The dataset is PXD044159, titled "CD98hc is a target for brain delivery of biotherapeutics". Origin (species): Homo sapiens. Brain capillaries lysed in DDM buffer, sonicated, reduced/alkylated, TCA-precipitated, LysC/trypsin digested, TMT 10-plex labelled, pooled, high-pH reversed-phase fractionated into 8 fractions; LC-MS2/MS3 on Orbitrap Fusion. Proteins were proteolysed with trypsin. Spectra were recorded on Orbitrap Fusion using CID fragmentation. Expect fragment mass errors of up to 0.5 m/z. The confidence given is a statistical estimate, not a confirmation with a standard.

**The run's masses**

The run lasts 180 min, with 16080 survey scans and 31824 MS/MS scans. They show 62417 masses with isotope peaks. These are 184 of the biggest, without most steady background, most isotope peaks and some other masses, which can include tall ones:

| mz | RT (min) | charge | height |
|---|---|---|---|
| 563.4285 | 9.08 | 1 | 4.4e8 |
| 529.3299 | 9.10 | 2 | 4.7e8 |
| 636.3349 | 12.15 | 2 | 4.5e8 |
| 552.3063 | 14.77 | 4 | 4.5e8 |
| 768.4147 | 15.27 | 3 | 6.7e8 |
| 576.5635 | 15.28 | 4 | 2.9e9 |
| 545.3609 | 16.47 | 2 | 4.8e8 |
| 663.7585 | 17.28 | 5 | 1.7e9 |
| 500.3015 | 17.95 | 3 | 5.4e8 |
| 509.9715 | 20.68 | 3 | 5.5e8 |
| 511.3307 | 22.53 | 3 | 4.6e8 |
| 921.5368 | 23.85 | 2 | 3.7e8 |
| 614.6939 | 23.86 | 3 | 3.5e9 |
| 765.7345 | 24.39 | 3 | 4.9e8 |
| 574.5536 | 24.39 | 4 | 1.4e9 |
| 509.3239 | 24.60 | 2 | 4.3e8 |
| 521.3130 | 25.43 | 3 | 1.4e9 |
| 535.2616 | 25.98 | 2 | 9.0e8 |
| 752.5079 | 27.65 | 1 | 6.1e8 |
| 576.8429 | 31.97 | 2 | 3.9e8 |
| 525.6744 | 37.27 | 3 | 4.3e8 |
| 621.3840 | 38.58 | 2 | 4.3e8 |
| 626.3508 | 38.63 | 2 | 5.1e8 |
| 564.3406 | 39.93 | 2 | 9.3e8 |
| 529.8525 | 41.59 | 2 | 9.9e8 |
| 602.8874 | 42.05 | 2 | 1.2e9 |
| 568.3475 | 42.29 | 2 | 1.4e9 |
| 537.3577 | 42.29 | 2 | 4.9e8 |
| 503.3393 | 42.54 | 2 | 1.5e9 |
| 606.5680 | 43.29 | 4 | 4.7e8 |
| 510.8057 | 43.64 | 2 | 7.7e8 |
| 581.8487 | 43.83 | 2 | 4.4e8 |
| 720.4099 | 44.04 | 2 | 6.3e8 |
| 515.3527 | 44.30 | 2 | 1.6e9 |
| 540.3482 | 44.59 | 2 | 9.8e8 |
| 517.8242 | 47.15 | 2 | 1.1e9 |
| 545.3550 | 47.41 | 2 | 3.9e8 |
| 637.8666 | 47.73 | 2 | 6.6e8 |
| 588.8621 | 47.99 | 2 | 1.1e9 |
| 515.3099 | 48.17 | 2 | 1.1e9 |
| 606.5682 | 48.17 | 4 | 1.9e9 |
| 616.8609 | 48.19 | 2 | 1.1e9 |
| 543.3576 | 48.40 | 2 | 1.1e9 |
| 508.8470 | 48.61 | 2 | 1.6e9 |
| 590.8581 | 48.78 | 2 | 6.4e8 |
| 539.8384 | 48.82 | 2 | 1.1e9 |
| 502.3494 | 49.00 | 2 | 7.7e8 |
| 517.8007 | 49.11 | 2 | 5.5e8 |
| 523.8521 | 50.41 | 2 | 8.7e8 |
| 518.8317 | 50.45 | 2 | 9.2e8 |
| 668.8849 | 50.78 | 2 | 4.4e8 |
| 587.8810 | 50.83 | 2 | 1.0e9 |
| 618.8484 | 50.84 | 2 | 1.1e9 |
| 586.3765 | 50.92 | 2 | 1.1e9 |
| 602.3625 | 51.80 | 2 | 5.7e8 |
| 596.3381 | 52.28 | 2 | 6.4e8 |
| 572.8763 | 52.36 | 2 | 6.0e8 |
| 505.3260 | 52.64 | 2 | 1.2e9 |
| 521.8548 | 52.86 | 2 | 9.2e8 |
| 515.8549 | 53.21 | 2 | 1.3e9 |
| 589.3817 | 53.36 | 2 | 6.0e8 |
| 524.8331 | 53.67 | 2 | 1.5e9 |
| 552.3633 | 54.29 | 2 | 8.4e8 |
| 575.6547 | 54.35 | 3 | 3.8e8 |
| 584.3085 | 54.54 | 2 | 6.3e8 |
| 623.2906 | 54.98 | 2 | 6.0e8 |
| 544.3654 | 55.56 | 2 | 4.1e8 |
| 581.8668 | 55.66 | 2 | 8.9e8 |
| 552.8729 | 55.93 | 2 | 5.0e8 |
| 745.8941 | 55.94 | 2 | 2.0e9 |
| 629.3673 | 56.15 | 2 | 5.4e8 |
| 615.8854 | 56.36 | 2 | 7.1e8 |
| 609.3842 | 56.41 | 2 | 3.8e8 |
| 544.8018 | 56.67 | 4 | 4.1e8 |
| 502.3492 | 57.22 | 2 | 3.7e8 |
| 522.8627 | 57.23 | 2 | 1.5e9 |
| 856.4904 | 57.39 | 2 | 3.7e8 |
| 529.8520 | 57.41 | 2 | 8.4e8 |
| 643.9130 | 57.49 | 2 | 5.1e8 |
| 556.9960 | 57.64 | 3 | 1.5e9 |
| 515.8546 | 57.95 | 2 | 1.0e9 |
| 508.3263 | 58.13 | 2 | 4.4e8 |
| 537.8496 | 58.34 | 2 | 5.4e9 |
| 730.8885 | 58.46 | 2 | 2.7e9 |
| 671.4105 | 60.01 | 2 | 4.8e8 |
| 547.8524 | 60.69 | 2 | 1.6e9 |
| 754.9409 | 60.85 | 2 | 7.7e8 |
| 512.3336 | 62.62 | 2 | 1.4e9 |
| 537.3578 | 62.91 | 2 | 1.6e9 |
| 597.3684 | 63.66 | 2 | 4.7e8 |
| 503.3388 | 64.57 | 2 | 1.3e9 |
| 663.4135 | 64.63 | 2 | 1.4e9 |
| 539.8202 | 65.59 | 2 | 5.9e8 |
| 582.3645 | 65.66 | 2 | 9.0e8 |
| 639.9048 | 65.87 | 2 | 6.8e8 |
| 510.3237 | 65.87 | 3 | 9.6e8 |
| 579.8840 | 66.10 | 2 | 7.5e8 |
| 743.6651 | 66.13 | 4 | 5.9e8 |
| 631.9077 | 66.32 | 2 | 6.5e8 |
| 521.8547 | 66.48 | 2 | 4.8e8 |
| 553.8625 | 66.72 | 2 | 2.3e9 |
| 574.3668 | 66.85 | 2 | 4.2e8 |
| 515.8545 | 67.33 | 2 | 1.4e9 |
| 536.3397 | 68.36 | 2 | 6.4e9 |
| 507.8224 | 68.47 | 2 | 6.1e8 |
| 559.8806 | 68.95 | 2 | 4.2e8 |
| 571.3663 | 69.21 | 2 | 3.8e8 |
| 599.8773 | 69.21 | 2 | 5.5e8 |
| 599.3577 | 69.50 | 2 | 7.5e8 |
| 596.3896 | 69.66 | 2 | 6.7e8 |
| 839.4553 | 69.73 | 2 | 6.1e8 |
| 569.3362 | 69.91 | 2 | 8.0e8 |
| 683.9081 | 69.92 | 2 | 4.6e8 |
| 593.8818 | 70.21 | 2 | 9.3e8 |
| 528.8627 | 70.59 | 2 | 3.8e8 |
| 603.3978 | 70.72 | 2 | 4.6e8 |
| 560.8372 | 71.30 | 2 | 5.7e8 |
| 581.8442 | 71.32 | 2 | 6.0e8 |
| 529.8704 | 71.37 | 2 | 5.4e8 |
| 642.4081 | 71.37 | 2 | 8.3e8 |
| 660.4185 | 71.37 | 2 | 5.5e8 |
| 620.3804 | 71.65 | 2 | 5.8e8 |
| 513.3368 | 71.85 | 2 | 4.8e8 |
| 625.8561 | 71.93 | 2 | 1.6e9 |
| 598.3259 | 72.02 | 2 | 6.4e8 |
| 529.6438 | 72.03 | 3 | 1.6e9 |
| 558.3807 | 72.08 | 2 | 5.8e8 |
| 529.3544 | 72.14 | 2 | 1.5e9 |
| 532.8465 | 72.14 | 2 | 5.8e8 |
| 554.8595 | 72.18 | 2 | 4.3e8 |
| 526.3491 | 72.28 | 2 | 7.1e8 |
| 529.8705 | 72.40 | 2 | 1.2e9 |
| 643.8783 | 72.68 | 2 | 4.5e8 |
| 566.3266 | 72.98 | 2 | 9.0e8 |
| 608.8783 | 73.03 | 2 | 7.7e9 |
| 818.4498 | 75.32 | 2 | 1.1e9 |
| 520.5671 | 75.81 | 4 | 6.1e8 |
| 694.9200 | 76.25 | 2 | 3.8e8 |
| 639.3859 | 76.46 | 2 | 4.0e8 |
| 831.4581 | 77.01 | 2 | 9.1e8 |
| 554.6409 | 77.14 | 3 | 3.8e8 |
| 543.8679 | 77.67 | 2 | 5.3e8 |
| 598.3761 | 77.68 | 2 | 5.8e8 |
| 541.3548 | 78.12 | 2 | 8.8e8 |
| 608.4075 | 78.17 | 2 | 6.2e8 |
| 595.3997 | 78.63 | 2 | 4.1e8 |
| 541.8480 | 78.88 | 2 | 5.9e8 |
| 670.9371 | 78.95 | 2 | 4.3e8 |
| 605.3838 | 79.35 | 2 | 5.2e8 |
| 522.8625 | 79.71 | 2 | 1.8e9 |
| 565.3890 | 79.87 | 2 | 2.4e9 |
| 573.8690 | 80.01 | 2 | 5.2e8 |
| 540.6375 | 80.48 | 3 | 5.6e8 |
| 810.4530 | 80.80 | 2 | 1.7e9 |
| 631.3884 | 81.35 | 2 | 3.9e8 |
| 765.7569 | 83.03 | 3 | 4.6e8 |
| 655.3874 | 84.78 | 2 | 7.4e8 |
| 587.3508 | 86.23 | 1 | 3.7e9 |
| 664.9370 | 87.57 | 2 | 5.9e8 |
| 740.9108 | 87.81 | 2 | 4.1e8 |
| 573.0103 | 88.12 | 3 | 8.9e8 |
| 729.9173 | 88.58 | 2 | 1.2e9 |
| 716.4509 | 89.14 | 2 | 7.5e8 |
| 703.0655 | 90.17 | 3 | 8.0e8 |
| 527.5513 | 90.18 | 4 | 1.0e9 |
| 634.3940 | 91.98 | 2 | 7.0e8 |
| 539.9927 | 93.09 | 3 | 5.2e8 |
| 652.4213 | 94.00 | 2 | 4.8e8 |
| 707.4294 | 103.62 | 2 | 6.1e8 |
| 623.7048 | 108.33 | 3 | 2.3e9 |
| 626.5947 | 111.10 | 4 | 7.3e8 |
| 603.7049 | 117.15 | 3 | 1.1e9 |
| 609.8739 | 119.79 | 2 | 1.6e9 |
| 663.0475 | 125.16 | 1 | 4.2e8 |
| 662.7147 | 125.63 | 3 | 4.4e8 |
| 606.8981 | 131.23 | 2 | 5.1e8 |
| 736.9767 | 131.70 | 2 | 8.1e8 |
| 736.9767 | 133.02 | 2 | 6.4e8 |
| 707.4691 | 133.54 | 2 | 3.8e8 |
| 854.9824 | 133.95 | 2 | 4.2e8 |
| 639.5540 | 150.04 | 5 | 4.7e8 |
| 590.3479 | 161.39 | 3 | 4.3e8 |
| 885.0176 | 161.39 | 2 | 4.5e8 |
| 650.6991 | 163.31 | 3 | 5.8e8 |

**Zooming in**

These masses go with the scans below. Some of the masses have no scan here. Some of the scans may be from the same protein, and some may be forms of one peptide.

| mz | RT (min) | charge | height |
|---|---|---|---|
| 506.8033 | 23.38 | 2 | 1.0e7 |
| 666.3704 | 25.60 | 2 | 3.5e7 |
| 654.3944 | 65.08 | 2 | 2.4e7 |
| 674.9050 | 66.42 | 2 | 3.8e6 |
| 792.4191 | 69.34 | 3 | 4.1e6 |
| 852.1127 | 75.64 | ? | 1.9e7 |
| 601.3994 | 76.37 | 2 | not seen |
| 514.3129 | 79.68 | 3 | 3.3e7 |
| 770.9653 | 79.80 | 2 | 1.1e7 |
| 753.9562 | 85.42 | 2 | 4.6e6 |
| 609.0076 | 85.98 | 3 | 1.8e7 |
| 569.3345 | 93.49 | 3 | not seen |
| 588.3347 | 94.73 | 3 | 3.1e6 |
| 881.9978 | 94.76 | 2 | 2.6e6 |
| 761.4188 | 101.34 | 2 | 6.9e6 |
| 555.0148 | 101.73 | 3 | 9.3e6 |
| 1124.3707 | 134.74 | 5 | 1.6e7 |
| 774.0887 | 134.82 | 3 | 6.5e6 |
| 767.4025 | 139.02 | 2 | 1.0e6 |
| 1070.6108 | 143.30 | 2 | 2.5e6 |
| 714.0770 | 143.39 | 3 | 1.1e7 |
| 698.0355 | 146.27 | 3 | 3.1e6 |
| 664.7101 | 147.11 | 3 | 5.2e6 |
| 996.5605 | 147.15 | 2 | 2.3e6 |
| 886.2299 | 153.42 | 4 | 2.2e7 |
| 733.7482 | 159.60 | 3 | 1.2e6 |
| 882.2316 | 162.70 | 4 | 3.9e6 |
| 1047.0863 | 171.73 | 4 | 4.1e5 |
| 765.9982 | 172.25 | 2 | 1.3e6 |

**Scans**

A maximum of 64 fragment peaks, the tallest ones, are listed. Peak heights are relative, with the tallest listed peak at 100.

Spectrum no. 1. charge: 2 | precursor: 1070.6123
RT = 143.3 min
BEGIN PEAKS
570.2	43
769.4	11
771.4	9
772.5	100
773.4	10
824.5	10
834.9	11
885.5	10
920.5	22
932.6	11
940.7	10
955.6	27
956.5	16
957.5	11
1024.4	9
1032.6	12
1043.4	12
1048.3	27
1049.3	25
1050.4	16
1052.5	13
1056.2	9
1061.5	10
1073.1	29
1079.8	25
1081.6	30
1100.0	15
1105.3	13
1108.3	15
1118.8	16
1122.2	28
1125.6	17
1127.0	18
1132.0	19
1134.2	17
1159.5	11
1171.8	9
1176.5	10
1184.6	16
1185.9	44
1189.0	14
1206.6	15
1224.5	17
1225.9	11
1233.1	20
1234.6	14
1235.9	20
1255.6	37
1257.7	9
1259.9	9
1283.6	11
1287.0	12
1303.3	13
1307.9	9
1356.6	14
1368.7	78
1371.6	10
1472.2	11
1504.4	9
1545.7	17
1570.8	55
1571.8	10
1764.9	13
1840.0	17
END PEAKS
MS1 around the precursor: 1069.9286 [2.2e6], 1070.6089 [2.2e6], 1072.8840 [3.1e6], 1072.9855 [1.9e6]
Matched peaks:
y5+: 772.5
y6+ +L: 885.5
y9+ +TQA: 1185.9
y10+ +W: 1371.6
y12+ +QA: 1570.8
y15+ +PGD: 1840.0
y15++: 920.5
b4+: 570.2
b6+ +QA: 769.4
b7+ +W: 955.6
b9+ +TQ: 1184.6
b10+ +A: 1255.6
b11+ +L: 1368.7
b15+: 1764.9
precursor-H2O++: 1061.5
y5+ 13C: 773.4
y12+ 13C: 1571.8
Ranked matches:
1. (+229.16)-APGDQAWTQALPSVIK(+229.16), probability 99%
Source protein: D-glutamate cyclase, mitochondrial (DGLUCY, Q7Z3D6)

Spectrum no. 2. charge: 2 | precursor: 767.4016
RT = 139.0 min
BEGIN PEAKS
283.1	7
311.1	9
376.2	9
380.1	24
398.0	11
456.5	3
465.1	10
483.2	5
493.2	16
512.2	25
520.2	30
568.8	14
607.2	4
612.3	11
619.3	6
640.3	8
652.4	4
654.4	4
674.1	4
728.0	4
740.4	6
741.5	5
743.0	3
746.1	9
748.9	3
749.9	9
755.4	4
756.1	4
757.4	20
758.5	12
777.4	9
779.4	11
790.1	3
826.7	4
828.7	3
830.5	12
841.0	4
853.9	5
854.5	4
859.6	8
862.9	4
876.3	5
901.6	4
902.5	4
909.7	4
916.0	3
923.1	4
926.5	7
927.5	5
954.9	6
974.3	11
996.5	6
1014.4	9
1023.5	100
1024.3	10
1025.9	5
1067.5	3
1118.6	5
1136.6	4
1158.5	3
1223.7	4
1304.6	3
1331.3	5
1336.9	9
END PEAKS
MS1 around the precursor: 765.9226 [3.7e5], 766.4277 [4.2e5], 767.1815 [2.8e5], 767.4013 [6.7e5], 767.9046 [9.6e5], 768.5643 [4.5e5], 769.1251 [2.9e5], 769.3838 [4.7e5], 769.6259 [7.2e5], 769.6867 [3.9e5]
Matched peaks:
y1+ +K(+229.16): 376.2
y3+ +GS: 520.2
y4+ +V: 619.3
y5+ +C(+57.02): 779.4
y6+ +F: 926.5
y7+ +P: 1023.5
y7++: 512.2
y8+ +L: 1136.6
y8++: 568.8
y9+ +S: 1223.7
y9++: 612.3
b2+ +YF: 311.1
b3+ +S: 398.0
b6+ +LPF: 755.4
b8+ +C(+57.02)V: 1014.4
b10+ +GS: 1158.5
y8-H2O+: 1118.6
b3-H2O+: 380.1
b4-H2O+: 493.2
b8-H2O+: 996.5
a2+: 283.1
a4+: 483.2
y6+ 13C: 927.5
y7+ 13C: 1024.3
Ranked matches:
1. YFSLPFC(+57.02)VGSK(+229.16), probability 99%
Source protein: Transmembrane 9 superfamily member 3 (TM9SF3, Q9HD45)

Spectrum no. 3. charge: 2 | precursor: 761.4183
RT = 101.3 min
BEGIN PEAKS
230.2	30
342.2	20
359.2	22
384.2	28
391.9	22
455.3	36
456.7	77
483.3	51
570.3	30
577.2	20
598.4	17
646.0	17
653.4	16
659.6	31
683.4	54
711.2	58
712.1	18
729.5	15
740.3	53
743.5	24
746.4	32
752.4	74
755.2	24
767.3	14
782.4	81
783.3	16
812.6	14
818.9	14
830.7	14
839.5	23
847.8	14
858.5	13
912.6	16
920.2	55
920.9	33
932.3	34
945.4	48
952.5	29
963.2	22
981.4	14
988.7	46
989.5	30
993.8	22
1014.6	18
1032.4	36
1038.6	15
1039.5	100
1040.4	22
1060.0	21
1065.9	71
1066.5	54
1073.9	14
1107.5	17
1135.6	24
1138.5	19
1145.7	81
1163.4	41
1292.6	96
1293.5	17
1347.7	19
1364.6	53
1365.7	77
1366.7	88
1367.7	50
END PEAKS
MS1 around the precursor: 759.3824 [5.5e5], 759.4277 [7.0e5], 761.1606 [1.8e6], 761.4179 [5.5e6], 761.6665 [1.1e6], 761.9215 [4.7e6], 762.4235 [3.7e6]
Matched peaks:
y3+ +PSR: 359.2
y5+ +SM: 577.2
y6+ +Y: 740.3
y7+ +V: 839.5
y8+ +L: 952.5
y9+ +S: 1039.5
y10+ +V: 1138.5
y11++ +G: 598.4
b2+ +(+229.16)-PG: 384.2
b3+ +V: 483.3
b4+ +S: 570.3
b5+ +L: 683.4
b6+ +V: 782.4
b7+ +Y: 945.4
b8+ +S: 1032.4
b9+ +M: 1163.4
b11+ +PS: 1347.7
y3-NH3+: 342.2
b8-H2O+: 1014.6
b9-H2O+: 1145.7
a3+: 455.3
a9+: 1135.6
precursor-H2O++: 752.4
b6+ 13C: 783.3
y9+ 13C: 1040.4
Ranked matches:
1. (+229.16)-PGVSLVYSMPSR, probability 99%
Source protein: Endothelial cell-selective adhesion molecule (ESAM, Q96AP7)

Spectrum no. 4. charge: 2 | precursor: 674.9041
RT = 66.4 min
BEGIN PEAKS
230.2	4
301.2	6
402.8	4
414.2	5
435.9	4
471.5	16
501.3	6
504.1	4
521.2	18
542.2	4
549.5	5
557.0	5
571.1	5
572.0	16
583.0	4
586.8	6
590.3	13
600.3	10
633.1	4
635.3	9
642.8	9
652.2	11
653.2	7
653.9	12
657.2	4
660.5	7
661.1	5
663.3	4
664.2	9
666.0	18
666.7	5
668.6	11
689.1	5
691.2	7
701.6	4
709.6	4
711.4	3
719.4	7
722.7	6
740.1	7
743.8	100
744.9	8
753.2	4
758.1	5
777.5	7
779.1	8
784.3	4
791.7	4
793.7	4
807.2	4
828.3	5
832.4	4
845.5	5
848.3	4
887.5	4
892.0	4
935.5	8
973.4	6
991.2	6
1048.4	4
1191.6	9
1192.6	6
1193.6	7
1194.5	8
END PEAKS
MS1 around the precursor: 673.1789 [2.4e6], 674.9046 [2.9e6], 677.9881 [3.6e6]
Matched peaks:
y3+ +C(+57.02)QK(+229.16): 664.2
y4+ +L: 777.5
y5+ +A: 848.3
y6+ +S: 935.5
y7+ +I: 1048.4
b1+ +(+229.16)-A: 301.2
b2+ +I: 414.2
b3+ +S: 501.3
b6+ +ALC(+57.02): 845.5
b7+ +Q: 973.4
precursor-H2O++: 666.0
Ranked matches:
1. (+229.16)-AISALC(+57.02)QK(+229.16), probability 90%
Source protein: Coatomer subunit gamma-1 (COPG1, Q9Y678) (or a close relative)

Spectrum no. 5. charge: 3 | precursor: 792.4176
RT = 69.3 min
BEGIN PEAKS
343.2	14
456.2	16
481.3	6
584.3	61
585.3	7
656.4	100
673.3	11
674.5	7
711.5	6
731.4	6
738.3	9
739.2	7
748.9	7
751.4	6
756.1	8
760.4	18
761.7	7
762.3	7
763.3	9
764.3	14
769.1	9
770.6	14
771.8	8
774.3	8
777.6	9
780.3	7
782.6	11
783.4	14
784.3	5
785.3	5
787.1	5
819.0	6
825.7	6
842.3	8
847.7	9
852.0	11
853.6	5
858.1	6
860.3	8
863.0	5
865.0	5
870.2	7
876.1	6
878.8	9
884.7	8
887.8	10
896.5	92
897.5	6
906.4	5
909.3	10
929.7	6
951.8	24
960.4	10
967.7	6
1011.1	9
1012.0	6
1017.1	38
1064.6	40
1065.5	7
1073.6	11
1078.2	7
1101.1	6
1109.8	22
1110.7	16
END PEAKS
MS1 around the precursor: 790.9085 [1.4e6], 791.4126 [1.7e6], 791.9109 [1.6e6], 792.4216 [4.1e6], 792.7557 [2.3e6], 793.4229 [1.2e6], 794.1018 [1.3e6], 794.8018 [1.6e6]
Matched peaks:
y6+: 673.3
y13++: 656.4
y15++ +PD: 762.3
y18++ +GGG: 847.7
y19++ +P: 896.5
y20++ +Q: 960.4
y21++ +L: 1017.1
b1+ +(+229.16)-L: 343.2
b2+ +L: 456.2
b3+ +Q: 584.3
b5+ +PG: 738.3
b9+: 1064.6
b15++: 774.3
b16++ +R: 852.0
b21++: 1101.1
y8-NH3+: 909.3
b3+ 13C: 585.3
b9+ 13C: 1065.5
Ranked matches:
1. (+229.16)-LLQPGGGPDVGTGAPRPGC(+57.02)SPR, probability 90%
Source protein: Torsin-4A (TOR4A, Q9NXH8)

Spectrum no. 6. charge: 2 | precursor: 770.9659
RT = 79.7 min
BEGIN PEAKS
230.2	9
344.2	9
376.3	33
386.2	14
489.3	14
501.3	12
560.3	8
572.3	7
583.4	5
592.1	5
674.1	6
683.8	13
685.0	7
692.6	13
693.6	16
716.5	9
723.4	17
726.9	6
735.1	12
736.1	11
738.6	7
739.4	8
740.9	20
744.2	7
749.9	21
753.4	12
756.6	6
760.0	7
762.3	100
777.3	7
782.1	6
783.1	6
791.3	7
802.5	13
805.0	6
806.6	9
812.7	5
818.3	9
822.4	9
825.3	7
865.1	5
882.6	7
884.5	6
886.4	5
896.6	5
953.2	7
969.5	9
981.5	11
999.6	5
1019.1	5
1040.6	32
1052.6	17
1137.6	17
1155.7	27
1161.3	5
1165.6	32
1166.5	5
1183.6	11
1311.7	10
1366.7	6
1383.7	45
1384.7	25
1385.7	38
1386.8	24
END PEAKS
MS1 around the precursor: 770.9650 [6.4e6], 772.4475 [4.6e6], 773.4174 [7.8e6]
Matched peaks:
y1+ +K(+229.16): 376.3
y2+ +I: 489.3
y3+ +A: 560.3
y4+ +Y: 723.4
y5+ +V: 822.4
y6+ +F: 969.5
y7+ +A: 1040.6
y8+ +D: 1155.7
b1+ +(+229.16)-R: 386.2
b2+ +D: 501.3
b3+ +A: 572.3
b5+ +FV: 818.3
b6+ +Y: 981.5
b7+ +A: 1052.6
b8+ +I: 1165.6
b8++: 583.4
y8-H2O+ or a8+: 1137.6
precursor-H2O++: 762.3
b8+ 13C: 1166.5
Ranked matches:
1. (+229.16)-RDAFVYAIK(+229.16), probability 99%
Source protein: Transmembrane 9 superfamily member 3 (TM9SF3, Q9HD45)

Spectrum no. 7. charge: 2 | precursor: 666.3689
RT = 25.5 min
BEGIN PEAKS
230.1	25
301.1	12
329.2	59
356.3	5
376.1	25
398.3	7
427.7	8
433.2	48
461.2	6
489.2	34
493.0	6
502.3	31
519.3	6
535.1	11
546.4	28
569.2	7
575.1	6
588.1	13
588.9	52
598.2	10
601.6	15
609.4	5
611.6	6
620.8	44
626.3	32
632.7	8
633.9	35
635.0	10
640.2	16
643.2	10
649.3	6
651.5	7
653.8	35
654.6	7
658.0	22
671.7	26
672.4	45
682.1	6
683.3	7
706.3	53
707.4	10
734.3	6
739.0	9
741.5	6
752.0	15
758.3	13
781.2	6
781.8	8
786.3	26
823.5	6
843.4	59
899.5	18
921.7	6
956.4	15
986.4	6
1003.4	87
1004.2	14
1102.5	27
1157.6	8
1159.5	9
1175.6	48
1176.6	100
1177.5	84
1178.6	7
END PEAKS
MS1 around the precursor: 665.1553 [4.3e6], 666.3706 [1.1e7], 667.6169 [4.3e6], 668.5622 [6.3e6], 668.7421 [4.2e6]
Matched peaks:
y1+ +K(+229.16): 376.1
y2+ +G: 433.2
y3+ +L: 546.4
y4+ +C(+57.02): 706.3
y5+ +H: 843.4
y6+ +C(+57.02): 1003.4
y6++: 502.3
b1+ +(+229.16)-V: 329.2
b2+ +C(+57.02): 489.2
b3+ +H: 626.3
b4+ +C(+57.02): 786.3
b5+ +L: 899.5
b6+ +G: 956.4
y6-NH3+: 986.4
a1+: 301.1
a2+: 461.2
a3+: 598.2
a4+: 758.3
y4+ 13C: 707.4
y6+ 13C: 1004.2
Ranked matches:
1. (+229.16)-VC(+57.02)HC(+57.02)LGK(+229.16), probability 99%
Source protein: Myelin proteolipid protein (PLP1, P60201) (or a close relative)

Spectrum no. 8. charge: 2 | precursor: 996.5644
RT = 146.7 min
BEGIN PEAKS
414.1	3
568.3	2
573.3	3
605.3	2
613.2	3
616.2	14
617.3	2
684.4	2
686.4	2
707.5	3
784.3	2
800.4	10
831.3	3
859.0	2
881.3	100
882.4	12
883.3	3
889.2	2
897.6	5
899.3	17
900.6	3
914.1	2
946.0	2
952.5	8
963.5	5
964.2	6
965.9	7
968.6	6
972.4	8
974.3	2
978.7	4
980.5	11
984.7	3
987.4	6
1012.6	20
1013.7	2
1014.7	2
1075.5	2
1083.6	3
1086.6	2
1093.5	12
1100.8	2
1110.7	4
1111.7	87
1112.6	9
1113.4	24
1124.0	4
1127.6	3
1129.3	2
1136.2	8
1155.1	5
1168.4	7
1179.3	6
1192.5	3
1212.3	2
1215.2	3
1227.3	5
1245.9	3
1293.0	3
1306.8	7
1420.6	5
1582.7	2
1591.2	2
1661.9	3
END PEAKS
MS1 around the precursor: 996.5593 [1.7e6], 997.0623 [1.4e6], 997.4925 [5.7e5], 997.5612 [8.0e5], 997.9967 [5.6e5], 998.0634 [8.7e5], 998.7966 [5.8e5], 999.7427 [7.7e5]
Matched peaks:
y5+: 616.2
y7+ +PA: 784.3
y8+ +P: 881.3
y9+ +V: 980.5
y10+ +L: 1093.5
y11+ +V: 1192.5
y12+ +N: 1306.8
y15+ +LEL: 1661.9
b3+ +(+229.16)-TLE: 573.3
b4+ +L: 686.4
b5+ +N: 800.4
b6+ +V: 899.3
b7+ +L: 1012.6
b8+ +V: 1111.7
y9-NH3+: 963.5
y10-H2O+: 1075.5
a7+: 984.7
a8+: 1083.6
y5+ 13C: 617.3
b7+ 13C: 1013.7
b8+ 13C: 1112.6
Ranked matches:
1. (+229.16)-TLELNVLVPPAPPSC(+57.02)R, probability 99%
Source protein: Endothelial cell-selective adhesion molecule (ESAM, Q96AP7)

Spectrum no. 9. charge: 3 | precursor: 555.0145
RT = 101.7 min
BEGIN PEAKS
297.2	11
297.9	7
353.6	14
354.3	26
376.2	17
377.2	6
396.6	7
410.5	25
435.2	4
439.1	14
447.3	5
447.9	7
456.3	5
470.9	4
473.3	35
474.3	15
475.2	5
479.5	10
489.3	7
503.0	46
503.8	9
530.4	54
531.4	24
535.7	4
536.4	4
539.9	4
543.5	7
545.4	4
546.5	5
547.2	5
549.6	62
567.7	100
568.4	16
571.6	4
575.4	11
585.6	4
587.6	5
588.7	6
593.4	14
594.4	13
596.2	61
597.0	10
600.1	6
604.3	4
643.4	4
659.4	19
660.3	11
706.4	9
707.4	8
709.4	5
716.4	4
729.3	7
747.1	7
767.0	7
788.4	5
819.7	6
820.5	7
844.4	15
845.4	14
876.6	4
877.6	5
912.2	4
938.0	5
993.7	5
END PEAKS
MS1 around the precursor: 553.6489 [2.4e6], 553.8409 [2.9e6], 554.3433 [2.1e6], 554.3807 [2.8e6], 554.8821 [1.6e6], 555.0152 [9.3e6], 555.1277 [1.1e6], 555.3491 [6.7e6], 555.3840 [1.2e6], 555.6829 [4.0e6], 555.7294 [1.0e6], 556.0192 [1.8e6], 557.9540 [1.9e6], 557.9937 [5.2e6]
Matched peaks:
y1+ +K(+229.16): 376.2
y2+ +P: 473.3
y3+ +G: 530.4
y4+ +E: 659.4
y6+ +GQ: 844.4
y7++ +L: 479.5
y9++ +HL: 604.3
b3+ +(+229.16)-ILH: 593.4
b3++: 297.2
b4+ +L: 706.4
b4++: 353.6
b5++ +L: 410.5
b6+ +G: 876.6
b6++: 439.1
b7++ +Q: 503.0
b8++ +E: 567.7
b9++ +G: 596.2
b3-H2O+: 575.4
y1+ 13C: 377.2
y2+ 13C: 474.3
y3+ 13C: 531.4
Ranked matches:
1. (+229.16)-ILHLLGQEGPK(+229.16), probability 99%
Source protein: Coatomer subunit gamma-1 (COPG1, Q9Y678)

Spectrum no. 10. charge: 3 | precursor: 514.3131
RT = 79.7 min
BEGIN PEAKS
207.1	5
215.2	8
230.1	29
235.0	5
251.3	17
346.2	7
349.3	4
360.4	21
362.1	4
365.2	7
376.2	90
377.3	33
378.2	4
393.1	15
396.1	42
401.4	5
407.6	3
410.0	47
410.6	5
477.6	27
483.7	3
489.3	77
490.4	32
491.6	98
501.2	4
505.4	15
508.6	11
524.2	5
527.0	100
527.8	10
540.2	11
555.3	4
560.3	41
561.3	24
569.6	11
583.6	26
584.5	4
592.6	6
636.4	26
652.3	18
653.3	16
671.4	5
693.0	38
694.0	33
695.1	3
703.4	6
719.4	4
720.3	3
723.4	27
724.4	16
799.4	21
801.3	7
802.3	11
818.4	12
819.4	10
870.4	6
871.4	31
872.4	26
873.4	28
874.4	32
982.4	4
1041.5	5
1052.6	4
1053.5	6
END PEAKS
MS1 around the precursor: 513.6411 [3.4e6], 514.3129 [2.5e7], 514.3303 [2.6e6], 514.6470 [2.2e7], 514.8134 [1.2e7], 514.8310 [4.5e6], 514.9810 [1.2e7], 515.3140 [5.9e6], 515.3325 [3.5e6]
Same neutral mass as scan 6, at another charge and at about the same time. Shared peaks include that scan's b2+, b5+, b7+, b8++, y1+, y2+, y3+ and y4+.
Matched peaks:
y1+ +K(+229.16): 376.2
y2+ +I: 489.3
y3+ +A: 560.3
y4+ +Y: 723.4
y4++: 362.1
b2+ +(+229.16)-RD: 501.2
b2++: 251.3
b4+ +AF: 719.4
b4++: 360.4
b5+ +V: 818.4
b5++: 410.0
b6++ +Y: 491.6
b7+ +A: 1052.6
b7++: 527.0
b8++ +I: 583.6
b3-NH3+: 555.3
precursor-H2O+++: 508.6
y1+ 13C: 377.3
y2+ 13C: 490.4
y4+ 13C: 724.4
Ranked matches:
1. (+229.16)-RDAFVYAIK(+229.16), probability 99%
Source protein: Transmembrane 9 superfamily member 3 (TM9SF3, Q9HD45)

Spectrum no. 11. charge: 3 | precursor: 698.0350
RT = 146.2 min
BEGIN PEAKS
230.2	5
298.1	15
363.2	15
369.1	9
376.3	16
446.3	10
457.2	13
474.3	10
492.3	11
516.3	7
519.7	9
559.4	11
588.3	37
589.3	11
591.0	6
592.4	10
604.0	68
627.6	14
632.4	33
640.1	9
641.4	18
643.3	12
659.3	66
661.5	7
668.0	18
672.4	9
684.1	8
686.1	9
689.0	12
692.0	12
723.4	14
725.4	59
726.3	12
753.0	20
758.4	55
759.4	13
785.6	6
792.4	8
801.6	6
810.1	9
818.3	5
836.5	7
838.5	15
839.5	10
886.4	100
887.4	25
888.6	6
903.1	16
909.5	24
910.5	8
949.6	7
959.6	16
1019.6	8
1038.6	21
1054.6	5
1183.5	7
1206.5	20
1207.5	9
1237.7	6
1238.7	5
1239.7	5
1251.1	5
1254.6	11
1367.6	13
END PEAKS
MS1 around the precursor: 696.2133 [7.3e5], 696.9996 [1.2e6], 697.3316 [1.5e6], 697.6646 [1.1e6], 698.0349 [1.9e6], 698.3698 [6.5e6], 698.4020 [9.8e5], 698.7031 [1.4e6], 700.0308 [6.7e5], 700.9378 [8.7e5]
Matched peaks:
y3+ +WIR: 474.3
y4+ +N: 588.3
y5+ +H: 725.4
y5++: 363.2
y6+ +I: 838.5
y7+ +A: 909.5
y8+ +E: 1038.6
y8++: 519.7
y10+ +PA: 1206.5
y10++: 604.0
y11++ +Q: 668.0
y13++ +WD: 818.3
b3+ +(+229.16)-INW: 643.3
b4+ +D: 758.4
b5+ +Q: 886.4
b7+ +PA: 1054.6
b8+ +E: 1183.5
b8++: 592.4
b9+ +A: 1254.6
b10+ +I: 1367.6
b11++ +H: 753.0
b12++ +N: 810.1
b13++ +W: 903.1
b14++ +I: 959.6
b2+ or y3-NH3+: 457.2
precursor-H2O+++: 692.0
y4+ 13C: 589.3
y5+ 13C: 726.3
b4+ 13C: 759.4
y6+ 13C: 839.5
b5+ 13C: 887.4
y7+ 13C: 910.5
y10+ 13C: 1207.5
Ranked matches:
1. (+229.16)-INWDQPAEAIHNWIR, probability 99%
Source protein: Cytosolic 10-formyltetrahydrofolate dehydrogenase (ALDH1L1, O75891)

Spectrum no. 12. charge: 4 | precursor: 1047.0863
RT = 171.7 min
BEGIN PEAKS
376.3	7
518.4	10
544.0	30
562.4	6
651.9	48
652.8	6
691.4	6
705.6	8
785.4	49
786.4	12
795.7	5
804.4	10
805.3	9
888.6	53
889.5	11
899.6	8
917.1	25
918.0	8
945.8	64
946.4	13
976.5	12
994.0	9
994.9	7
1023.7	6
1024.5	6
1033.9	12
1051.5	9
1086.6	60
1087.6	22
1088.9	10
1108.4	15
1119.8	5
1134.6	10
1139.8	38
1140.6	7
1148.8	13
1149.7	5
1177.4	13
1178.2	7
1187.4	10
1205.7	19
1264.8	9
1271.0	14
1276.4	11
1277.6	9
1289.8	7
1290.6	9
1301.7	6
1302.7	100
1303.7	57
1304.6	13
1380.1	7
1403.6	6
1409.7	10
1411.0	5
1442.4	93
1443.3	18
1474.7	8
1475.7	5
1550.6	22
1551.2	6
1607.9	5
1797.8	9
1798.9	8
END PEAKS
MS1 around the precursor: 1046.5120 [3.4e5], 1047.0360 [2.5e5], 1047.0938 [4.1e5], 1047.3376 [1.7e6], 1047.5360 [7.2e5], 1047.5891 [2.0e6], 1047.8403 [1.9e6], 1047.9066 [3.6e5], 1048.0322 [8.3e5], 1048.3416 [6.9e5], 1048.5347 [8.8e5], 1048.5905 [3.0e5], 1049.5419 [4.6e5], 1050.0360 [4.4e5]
Matched peaks:
y1+ +K(+229.16): 376.3
y3+ +SV: 562.4
y9+: 1086.6
y9++: 544.0
y12+ +PLL: 1409.7
y12++: 705.6
y14+ +PT: 1607.9
y14++: 804.4
y16++ +PA: 888.6
y17++ +G: 917.1
y18++ +G: 945.8
y23++: 1187.4
y26++ +ATG: 1301.7
y29++ +PPS: 1442.4
b6+: 785.4
b11+: 1302.7
b11++: 651.9
b22++: 1148.8
b23++ +G: 1177.4
b24++ +G: 1205.7
b26++ +PA: 1289.8
b31++: 1550.6
b22-H2O++: 1139.8
b6+ 13C: 786.4
y9+ 13C: 1087.6
b11+ 13C: 1303.7
Ranked matches:
1. (+229.16)-ASPATQPPPLLPPSATGPDATVGGPAPTPLLPPSATASVK(+229.16), probability 90%
Source protein: KH domain-containing, RNA-binding, signal transduction-associated protein 1 (KHDRBS1, Q07666)

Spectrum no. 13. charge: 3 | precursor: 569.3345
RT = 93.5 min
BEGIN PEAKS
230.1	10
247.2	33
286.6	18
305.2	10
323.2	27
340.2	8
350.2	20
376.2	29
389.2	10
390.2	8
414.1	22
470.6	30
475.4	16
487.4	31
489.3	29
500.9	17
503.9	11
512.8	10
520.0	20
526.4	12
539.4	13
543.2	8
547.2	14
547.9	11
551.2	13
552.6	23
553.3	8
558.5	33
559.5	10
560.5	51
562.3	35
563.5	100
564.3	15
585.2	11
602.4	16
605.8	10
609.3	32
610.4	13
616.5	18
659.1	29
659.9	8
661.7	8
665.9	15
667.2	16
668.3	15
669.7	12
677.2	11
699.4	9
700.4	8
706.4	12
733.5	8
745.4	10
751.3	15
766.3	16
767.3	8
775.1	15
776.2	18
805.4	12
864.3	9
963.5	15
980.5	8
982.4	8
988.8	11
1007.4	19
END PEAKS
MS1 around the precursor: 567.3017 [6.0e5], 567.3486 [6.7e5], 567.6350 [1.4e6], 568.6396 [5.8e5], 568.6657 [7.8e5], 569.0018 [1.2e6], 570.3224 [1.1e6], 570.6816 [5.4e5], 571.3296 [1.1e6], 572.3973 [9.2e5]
Matched peaks:
y1+ +K(+229.16): 376.2
y2+ +L: 489.3
y3+ +I: 602.4
y4+ +M: 733.5
b3++ +(+229.16)-RAD: 286.6
b6++ +C(+57.02)LQ: 487.4
b8++ +MI: 609.3
b9++ +L: 665.9
precursor-H2O+++: 563.5
Ranked matches:
1. (+229.16)-RADC(+57.02)LQMILK(+229.16), probability 90%
Source protein: Ankyrin repeat and IBR domain-containing protein 1 (ANKIB1, Q9P2G1)

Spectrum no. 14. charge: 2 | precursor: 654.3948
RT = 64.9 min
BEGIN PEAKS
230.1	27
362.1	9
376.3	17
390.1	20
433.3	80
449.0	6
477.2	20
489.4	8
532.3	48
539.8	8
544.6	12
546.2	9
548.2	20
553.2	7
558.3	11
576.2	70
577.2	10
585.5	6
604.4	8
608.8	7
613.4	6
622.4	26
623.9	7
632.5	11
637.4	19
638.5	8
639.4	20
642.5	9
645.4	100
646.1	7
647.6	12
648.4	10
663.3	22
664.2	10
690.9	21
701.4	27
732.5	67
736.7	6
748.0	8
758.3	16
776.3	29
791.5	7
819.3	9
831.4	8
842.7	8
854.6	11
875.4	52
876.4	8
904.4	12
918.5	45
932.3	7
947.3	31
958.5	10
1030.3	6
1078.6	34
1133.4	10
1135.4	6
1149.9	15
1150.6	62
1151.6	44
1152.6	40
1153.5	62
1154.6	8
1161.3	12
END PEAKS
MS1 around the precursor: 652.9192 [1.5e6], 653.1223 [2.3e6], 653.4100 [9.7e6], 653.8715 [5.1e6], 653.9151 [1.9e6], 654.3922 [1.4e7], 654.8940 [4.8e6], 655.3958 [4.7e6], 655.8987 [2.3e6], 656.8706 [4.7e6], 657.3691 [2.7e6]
Matched peaks:
y1+ +K(+229.16): 376.3
y2+ +G: 433.3
y3+ +V: 532.3
y5+ +SL: 732.5
y6+ +V: 831.4
y7+ +S: 918.5
b1+ +(+229.16)-C(+57.02): 390.1
b2+ +S: 477.2
b3+ +V: 576.2
b4+ +S: 663.3
b5+ +L: 776.3
b6+ +V: 875.4
b7+ +G: 932.3
b3-H2O+: 558.3
b5-H2O+: 758.3
a1+: 362.1
a3+: 548.2
a7+: 904.4
b3+ 13C: 577.2
b4+ 13C: 664.2
b6+ 13C: 876.4
Ranked matches:
1. (+229.16)-C(+57.02)SVSLVGK(+229.16), probability 99%
Source protein: Four and a half LIM domains protein 5 (FHL5, Q5TD97)

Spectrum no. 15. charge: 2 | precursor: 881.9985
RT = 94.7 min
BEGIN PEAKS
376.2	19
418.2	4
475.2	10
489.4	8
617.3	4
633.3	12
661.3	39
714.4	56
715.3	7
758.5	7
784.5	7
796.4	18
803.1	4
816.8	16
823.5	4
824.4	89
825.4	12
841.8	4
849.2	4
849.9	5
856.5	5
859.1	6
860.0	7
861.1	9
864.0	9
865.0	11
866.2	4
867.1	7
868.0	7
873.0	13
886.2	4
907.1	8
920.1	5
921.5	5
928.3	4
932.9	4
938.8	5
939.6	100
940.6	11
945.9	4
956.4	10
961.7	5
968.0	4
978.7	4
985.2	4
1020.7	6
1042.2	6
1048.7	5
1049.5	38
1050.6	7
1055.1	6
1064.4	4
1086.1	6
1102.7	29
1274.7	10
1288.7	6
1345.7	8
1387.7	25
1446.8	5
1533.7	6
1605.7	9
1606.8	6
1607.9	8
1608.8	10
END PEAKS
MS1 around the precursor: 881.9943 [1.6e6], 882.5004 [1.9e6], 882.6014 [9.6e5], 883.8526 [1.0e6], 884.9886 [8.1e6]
Matched peaks:
y1+ +K(+229.16): 376.2
y2+ +I: 489.4
y3+ +Q: 617.3
y4+ +P: 714.4
y6+ +PQ: 939.6
y7+ +Y: 1102.7
y8+ +W: 1288.7
y9+ +G: 1345.7
y10+ +T: 1446.8
b2+ +(+229.16)-ST: 418.2
b3+ +G: 475.2
b4+ +W: 661.3
b5+ +Y: 824.4
b6+ +P: 921.5
b7+ +Q: 1049.5
b9+ +PQ: 1274.7
b10+ +I: 1387.7
a4+: 633.3
a5+: 796.4
precursor-H2O++: 873.0
y4+ 13C: 715.3
b5+ 13C: 825.4
y6+ 13C: 940.6
b7+ 13C: 1050.6
Ranked matches:
1. (+229.16)-STGWYPQPQIK(+229.16), probability 99%
Source protein: Butyrophilin subfamily 3 member A3 (BTN3A3, O00478)

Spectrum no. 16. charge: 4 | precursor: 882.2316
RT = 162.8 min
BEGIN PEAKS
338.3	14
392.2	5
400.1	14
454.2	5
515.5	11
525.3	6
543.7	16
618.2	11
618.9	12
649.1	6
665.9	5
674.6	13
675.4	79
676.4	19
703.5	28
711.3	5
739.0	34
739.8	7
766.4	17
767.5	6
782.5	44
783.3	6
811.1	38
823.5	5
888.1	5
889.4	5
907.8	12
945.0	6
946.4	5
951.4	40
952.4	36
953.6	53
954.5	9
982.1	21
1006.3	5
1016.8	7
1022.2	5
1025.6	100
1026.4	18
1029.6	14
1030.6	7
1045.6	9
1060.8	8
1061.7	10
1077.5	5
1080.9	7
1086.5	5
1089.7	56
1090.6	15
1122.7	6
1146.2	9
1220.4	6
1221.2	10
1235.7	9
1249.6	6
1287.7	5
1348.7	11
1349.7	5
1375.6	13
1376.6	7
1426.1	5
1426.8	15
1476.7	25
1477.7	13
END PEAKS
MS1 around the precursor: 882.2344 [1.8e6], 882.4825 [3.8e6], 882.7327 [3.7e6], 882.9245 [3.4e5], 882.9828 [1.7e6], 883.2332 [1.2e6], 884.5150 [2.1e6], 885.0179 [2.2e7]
Matched peaks:
y8+: 1029.6
y8++: 515.5
y9+ +G: 1086.5
y9++: 543.7
y14++: 782.5
y15++ +G: 811.1
y19++: 1025.6
y20++ +A: 1060.8
y21++ +G: 1089.7
y22++ +L: 1146.2
y25++ +P(+15.99)GL: 1287.7
b2+ +(+229.16)-GI: 400.1
b6+: 766.4
b7+ +G: 823.5
b10+ +EP(+15.99)G: 1122.7
b11+ +L: 1235.7
b12+ +L: 1348.7
b13++ +G: 703.5
b14+ +A: 1476.7
b14++: 739.0
b17++ +P(+15.99)GQ: 888.1
b18++ +M: 953.6
b19++ +G: 982.1
b25++: 1249.6
b6+ 13C: 767.5
b12+ 13C: 1349.7
b14+ 13C: 1477.7
Ranked matches:
1. (+229.16)-GIP(+15.99)GPVGEP(+15.99)GLLGAP(+15.99)GQMGPP(+15.99)GPLGP(+15.99)SGLP(+15.99)GLK(+229.16), probability 30%
Source protein: Collagen alpha-3(V) chain (COL5A3, P25940), if the peptide is right

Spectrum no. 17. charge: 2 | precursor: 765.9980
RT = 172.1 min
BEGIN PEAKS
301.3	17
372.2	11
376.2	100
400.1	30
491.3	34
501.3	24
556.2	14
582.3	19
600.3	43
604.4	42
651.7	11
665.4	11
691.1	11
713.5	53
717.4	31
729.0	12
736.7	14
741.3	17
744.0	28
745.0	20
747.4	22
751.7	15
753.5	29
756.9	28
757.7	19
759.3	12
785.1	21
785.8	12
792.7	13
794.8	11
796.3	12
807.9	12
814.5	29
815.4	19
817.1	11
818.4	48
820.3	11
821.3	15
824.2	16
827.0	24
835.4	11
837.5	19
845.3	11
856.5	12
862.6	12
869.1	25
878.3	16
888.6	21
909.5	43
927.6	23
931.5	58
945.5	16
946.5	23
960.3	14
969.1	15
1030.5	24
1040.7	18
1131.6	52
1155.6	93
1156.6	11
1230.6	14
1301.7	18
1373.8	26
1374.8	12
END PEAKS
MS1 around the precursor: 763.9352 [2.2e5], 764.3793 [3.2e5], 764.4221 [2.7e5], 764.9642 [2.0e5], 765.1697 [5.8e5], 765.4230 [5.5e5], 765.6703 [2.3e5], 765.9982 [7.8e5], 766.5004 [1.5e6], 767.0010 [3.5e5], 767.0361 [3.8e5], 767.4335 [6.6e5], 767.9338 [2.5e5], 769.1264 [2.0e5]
Matched peaks:
y1+ +K(+229.16): 376.2
y2+ +D: 491.3
y3+ +L: 604.4
y4+ +L: 717.4
y5+ +T: 818.4
y6+ +L: 931.5
y7+ +V: 1030.5
y8+ +T: 1131.6
y9+ +V: 1230.6
b1+ +(+229.16)-A: 301.3
b2+ +V: 400.1
b3+ +T: 501.3
b4+ +V: 600.3
b5+ +L: 713.5
b6+ +T: 814.5
b7+ +L: 927.6
b8+ +L: 1040.7
b9+ +D: 1155.6
b4-H2O+: 582.3
b6-H2O+: 796.3
b7-H2O+: 909.5
a2+: 372.2
precursor-H2O++: 756.9
b6+ 13C: 815.4
b9+ 13C: 1156.6
Ranked matches:
1. (+229.16)-AVTVLTLLDK(+229.16), probability 99%
Source protein: Caveolae-associated protein 2 (CAVIN2, O95810)

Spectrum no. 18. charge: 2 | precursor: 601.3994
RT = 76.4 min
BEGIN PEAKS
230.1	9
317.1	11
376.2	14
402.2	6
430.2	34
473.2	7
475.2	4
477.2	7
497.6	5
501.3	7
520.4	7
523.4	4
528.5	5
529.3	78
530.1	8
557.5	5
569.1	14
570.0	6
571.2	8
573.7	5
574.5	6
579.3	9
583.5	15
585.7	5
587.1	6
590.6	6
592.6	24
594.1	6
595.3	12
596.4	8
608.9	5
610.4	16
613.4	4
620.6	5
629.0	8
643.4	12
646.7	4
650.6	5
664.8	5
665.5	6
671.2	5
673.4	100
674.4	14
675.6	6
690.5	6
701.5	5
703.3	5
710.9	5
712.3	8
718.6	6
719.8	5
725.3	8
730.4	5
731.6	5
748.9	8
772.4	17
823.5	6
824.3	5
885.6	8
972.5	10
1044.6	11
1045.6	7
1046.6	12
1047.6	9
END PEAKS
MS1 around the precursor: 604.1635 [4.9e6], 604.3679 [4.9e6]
Matched peaks:
y1+ +K(+229.16): 376.2
y2+ +T: 477.2
y4+ +PV: 673.4
y5+ +V: 772.4
y6+ +I: 885.6
b1+ +(+229.16)-S: 317.1
b2+ +I: 430.2
b3+ +V: 529.3
b5+ +PV: 725.3
a2+: 402.2
a3+: 501.3
precursor-H2O++: 592.6
b3+ 13C: 530.1
y4+ 13C: 674.4
Ranked matches:
1. (+229.16)-SIVPVTK(+229.16), probability 85%
2. (+229.16)-TVVPVTK(+229.16), probability 10%
More than one sequence is compatible with the scan.
Source protein: Krev interaction trapped protein 1 (KRIT1, O00522)

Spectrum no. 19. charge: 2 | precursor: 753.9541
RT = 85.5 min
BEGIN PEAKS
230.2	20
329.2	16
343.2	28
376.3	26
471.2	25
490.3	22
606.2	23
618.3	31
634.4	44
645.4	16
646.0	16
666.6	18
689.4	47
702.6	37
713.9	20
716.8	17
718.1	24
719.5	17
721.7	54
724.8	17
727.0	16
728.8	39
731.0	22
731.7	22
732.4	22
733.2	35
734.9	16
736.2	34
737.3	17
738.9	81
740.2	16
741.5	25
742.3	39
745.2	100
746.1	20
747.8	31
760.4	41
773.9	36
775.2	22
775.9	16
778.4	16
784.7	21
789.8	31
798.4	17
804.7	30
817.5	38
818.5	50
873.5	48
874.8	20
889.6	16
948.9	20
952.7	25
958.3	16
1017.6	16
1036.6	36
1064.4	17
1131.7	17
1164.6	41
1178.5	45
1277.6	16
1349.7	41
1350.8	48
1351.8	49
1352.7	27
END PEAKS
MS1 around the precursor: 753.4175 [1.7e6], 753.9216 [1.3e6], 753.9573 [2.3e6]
Matched peaks:
y1+ +K(+229.16): 376.3
y2+ +N: 490.3
y3+ +Q: 618.3
y4+ +A: 689.4
y5+ +A: 760.4
y6+ +L: 873.5
y7+ +Y: 1036.6
y8+ +Q: 1164.6
b1+ +(+229.16)-L: 343.2
b2+ +Q: 471.2
b3+ +Y: 634.4
b5+ +LA: 818.5
b6+ +A: 889.6
b7+ +Q: 1017.6
b8+ +N: 1131.7
a4+: 719.5
precursor-H2O++: 745.2
Ranked matches:
1. (+229.16)-LQYLAAQNK(+229.16), probability 99%
Source protein: EVI5-like protein (EVI5L, Q96CN4)

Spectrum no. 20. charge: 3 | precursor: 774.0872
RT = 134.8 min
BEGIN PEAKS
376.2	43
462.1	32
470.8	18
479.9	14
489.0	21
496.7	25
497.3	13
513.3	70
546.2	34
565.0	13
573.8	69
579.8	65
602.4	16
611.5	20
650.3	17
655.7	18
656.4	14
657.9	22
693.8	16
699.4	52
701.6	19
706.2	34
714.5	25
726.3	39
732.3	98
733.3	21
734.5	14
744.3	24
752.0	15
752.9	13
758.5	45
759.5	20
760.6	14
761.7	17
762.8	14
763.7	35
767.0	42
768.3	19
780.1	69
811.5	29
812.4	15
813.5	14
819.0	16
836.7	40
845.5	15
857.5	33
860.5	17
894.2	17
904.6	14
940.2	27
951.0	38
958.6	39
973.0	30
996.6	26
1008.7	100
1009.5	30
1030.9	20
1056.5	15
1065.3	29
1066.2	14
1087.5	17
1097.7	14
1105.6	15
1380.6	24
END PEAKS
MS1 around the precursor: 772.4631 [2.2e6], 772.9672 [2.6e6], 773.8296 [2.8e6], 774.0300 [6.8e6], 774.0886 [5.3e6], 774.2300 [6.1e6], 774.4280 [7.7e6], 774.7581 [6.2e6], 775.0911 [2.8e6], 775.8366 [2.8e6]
Matched peaks:
y1+ +K(+229.16): 376.2
y2+ +H: 513.3
y3+ +W: 699.4
y9++: 732.3
y14++: 940.2
y15++ +I: 996.6
b6+: 744.3
b7+ +I: 857.5
b8+ +T: 958.6
b8++: 479.9
b9+ +F: 1105.6
b11+ +C(+57.02)D: 1380.6
b13++ +QL: 811.5
b14++ +W: 904.6
b15++ +H: 973.0
a4+: 602.4
y5++ or b8-H2O++: 470.8
Ranked matches:
1. (+229.16)-VITSGGITFC(+57.02)DQLWHK(+229.16), probability 99%
Source protein: Four and a half LIM domains protein 5 (FHL5, Q5TD97)

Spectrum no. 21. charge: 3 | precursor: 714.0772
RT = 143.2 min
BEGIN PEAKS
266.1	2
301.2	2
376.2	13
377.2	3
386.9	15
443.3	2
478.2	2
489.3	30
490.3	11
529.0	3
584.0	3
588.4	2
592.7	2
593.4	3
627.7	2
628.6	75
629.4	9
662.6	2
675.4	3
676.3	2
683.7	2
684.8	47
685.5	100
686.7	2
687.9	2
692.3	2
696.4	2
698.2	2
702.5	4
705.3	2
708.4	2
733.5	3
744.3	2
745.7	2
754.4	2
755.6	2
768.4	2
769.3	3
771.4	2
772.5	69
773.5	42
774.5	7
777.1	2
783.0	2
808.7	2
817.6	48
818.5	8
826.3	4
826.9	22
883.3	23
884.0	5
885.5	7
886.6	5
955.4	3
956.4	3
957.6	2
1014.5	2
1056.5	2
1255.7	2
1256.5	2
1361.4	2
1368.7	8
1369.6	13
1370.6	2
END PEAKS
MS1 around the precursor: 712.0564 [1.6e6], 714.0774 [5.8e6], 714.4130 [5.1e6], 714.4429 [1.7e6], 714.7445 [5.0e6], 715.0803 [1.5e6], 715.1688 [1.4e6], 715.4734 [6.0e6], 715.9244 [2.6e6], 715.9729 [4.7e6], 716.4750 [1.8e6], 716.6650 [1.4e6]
The same neutral mass as scan 1, at another charge and at about the same time. The peaks in common include that scan's b6+, b7+, b11+, y5+ and y6+.
Matched peaks:
y1+ +K(+229.16): 376.2
y2+ +I: 489.3
y4+ +SV: 675.4
y5+ +P: 772.5
y5++: 386.9
y6+ +L: 885.5
y9++ +TQA: 593.4
b1+ +(+229.16)-A: 301.2
b6+: 769.3
b7+ +W: 955.4
b8+ +T: 1056.5
b8++: 529.0
b10++ +QA: 628.6
b11+ +L: 1368.7
b11++: 684.8
b12++ +P: 733.5
b14++ +SV: 826.9
b15++ +I: 883.3
y5-H2O+: 754.4
b14-H2O++: 817.6
precursor-H2O+++: 708.4
y1+ 13C: 377.2
y2+ 13C: 490.3
y5+ 13C: 773.5
y6+ 13C: 886.6
Ranked matches:
1. (+229.16)-APGDQAWTQALPSVIK(+229.16), probability 99%
Source protein: D-glutamate cyclase, mitochondrial (DGLUCY, Q7Z3D6)

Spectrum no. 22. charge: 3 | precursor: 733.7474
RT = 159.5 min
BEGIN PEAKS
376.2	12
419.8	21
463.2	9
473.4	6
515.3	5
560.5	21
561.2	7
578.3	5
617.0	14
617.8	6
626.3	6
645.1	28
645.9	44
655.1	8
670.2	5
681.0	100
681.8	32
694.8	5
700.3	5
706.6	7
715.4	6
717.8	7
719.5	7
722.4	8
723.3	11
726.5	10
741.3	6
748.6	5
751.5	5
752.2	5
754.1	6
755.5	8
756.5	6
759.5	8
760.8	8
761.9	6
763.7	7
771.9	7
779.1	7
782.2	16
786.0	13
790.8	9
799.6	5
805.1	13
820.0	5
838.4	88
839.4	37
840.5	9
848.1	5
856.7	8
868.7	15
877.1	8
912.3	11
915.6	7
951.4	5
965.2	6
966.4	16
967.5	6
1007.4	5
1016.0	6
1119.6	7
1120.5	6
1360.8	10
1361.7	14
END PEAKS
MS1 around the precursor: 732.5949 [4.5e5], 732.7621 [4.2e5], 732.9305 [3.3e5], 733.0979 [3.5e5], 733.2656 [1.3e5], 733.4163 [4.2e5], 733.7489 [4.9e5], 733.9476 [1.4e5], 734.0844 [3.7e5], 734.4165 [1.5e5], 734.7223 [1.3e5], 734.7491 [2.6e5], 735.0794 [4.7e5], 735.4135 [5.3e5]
Matched peaks:
y1+ +K(+229.16): 376.2
y2+ +S: 463.2
y3+ +Y: 626.3
y4+ +D: 741.3
y5+ +P: 838.4
y5++: 419.8
y7+ +GA: 966.4
b6+: 915.6
b8+ +FG: 1119.6
b8++: 560.5
b9++ +L: 617.0
b10++ +G: 645.9
b11+ +A: 1360.8
b11++: 681.0
b14++ +PDY: 868.7
b15++ +S: 912.3
y4-H2O+: 723.3
y5+ 13C: 839.4
y7+ 13C: 967.5
b8+ 13C: 1120.5
Ranked matches:
1. (+229.16)-VVINPYFGLGAPDYSK(+229.16) selected as M+1, probability 99%
Source protein: Krev interaction trapped protein 1 (KRIT1, O00522)

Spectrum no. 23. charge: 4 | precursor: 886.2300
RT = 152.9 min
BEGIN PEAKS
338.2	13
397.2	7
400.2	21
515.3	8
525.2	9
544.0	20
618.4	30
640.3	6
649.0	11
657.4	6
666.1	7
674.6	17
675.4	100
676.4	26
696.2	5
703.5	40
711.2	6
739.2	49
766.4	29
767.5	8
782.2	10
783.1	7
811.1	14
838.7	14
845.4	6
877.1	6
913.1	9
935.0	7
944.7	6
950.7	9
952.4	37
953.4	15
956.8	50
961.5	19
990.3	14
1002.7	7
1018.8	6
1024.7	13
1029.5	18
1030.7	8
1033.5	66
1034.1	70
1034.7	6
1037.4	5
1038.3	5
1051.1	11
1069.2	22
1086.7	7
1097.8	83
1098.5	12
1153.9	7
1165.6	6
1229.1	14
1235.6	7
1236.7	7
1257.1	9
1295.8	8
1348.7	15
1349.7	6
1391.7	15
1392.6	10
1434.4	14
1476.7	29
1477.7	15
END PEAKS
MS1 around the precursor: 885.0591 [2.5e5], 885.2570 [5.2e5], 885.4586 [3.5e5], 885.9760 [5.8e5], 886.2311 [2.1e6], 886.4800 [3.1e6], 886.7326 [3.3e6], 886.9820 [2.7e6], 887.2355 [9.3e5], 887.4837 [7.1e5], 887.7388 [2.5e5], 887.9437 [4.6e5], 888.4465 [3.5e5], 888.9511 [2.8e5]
Matched peaks:
y8+: 1029.5
y8++: 515.3
y9+ +G: 1086.7
y9++: 544.0
y11++ +PL: 649.0
y15++: 811.1
y19++: 1033.5
y20++ +A: 1069.2
y21++ +G: 1097.8
y22++ +L: 1153.9
y25++ +P(+15.99)GL: 1295.8
b2+ +(+229.16)-GI: 400.2
b6+: 766.4
b8+ +GE: 952.4
b11+ +P(+15.99)GL: 1235.6
b11++: 618.4
b12+ +L: 1348.7
b13++ +G: 703.5
b14+ +A: 1476.7
b18++: 961.5
b19++ +G: 990.3
b24++: 1229.1
b25++ +G: 1257.1
y19-H2O++: 1024.7
a9+: 1037.4
b6+ 13C: 767.5
b8+ 13C: 953.4
y8+ 13C: 1030.7
b11+ 13C: 1236.7
b12+ 13C: 1349.7
b14+ 13C: 1477.7
Ranked matches:
1. (+229.16)-GIP(+15.99)GPVGEP(+15.99)GLLGAP(+15.99)GQM(+15.99)GPP(+15.99)GPLGP(+15.99)SGLP(+15.99)GLK(+229.16), probability 30%
Source protein: Collagen alpha-3(V) chain (COL5A3, P25940), if the peptide is right

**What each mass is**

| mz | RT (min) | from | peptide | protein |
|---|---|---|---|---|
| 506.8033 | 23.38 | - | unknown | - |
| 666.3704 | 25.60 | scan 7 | (+229.16)-VC(+57.02)HC(+57.02)LGK(+229.16) | PLP1 (or a close relative) |
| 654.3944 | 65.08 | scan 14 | (+229.16)-C(+57.02)SVSLVGK(+229.16) | FHL5 |
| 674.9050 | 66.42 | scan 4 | (+229.16)-AISALC(+57.02)QK(+229.16) | COPG1 (or a close relative) |
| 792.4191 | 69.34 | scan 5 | (+229.16)-LLQPGGGPDVGTGAPRPGC(+57.02)SPR | TOR4A |
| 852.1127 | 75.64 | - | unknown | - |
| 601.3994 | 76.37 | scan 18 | (+229.16)-SIVPVTK(+229.16) | KRIT1 |
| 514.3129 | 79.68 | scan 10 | (+229.16)-RDAFVYAIK(+229.16) | TM9SF3 |
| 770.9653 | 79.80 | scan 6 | (+229.16)-RDAFVYAIK(+229.16) | TM9SF3 |
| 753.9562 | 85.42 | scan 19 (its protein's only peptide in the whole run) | (+229.16)-LQYLAAQNK(+229.16) | EVI5L (rests on one peptide) |
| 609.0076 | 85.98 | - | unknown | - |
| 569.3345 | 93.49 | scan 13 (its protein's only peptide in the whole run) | (+229.16)-RADC(+57.02)LQMILK(+229.16) | ANKIB1 (rests on one peptide) |
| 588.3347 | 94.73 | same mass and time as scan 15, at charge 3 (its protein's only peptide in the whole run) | (+229.16)-STGWYPQPQIK(+229.16) | BTN3A3 (rests on one peptide) |
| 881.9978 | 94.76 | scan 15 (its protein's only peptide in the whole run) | (+229.16)-STGWYPQPQIK(+229.16) | BTN3A3 (rests on one peptide) |
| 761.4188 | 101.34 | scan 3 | (+229.16)-PGVSLVYSMPSR | ESAM |
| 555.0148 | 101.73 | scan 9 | (+229.16)-ILHLLGQEGPK(+229.16) | COPG1 |
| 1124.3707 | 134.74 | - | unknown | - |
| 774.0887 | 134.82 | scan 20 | (+229.16)-VITSGGITFC(+57.02)DQLWHK(+229.16) | FHL5 |
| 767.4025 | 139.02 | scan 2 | YFSLPFC(+57.02)VGSK(+229.16) | TM9SF3 |
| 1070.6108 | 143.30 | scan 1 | (+229.16)-APGDQAWTQALPSVIK(+229.16) | DGLUCY |
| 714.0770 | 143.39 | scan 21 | (+229.16)-APGDQAWTQALPSVIK(+229.16) | DGLUCY |
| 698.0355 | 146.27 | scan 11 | (+229.16)-INWDQPAEAIHNWIR | ALDH1L1 |
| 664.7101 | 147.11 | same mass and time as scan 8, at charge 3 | (+229.16)-TLELNVLVPPAPPSC(+57.02)R | ESAM |
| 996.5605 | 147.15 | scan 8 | (+229.16)-TLELNVLVPPAPPSC(+57.02)R | ESAM |
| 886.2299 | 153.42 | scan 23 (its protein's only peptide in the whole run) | (+229.16)-GIP(+15.99)GPVGEP(+15.99)GLLGAP(+15.99)GQM(+15.99)GPP(+15.99)GPLGP(+15.99)SGLP(+15.99)GLK(+229.16) (only a guess) | COL5A3, if the peptide is right (rests on one peptide) |
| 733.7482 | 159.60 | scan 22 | (+229.16)-VVINPYFGLGAPDYSK(+229.16) selected as M+1 | KRIT1 |
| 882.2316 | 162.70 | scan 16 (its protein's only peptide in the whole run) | (+229.16)-GIP(+15.99)GPVGEP(+15.99)GLLGAP(+15.99)GQMGPP(+15.99)GPLGP(+15.99)SGLP(+15.99)GLK(+229.16) (only a guess) | COL5A3, if the peptide is right (rests on one peptide) |
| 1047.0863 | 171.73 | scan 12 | (+229.16)-ASPATQPPPLLPPSATGPDATVGGPAPTPLLPPSATASVK(+229.16) | KHDRBS1 |
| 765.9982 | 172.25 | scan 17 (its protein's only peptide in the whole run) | (+229.16)-AVTVLTLLDK(+229.16) | CAVIN2 (rests on one peptide) |

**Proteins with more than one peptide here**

- Scans 2, 6 and 10: 2 peptides of Transmembrane 9 superfamily member 3 (TM9SF3, Q9HD45). These scans cover residues 60-70 and 117-125 of its 589 residues.
- Scans 3 and 8: 2 peptides of Endothelial cell-selective adhesion molecule (ESAM, Q96AP7). These scans cover residues 96-107 and 144-159 of its 390 residues.
- Scans 4 and 9: 2 peptides of Coatomer subunit gamma-1 (COPG1, Q9Y678). These scans cover residues 382-389 and 455-465 of its 874 residues. 1 of the peptides could also come from a close relative.
- Scans 14 and 20: 2 peptides of Four and a half LIM domains protein 5 (FHL5, Q5TD97). These scans cover residues 169-184 and 255-262 of its 284 residues.
- Scans 18 and 22: 2 peptides of Krev interaction trapped protein 1 (KRIT1, O00522). These scans cover residues 247-262 and 583-589 of its 736 residues.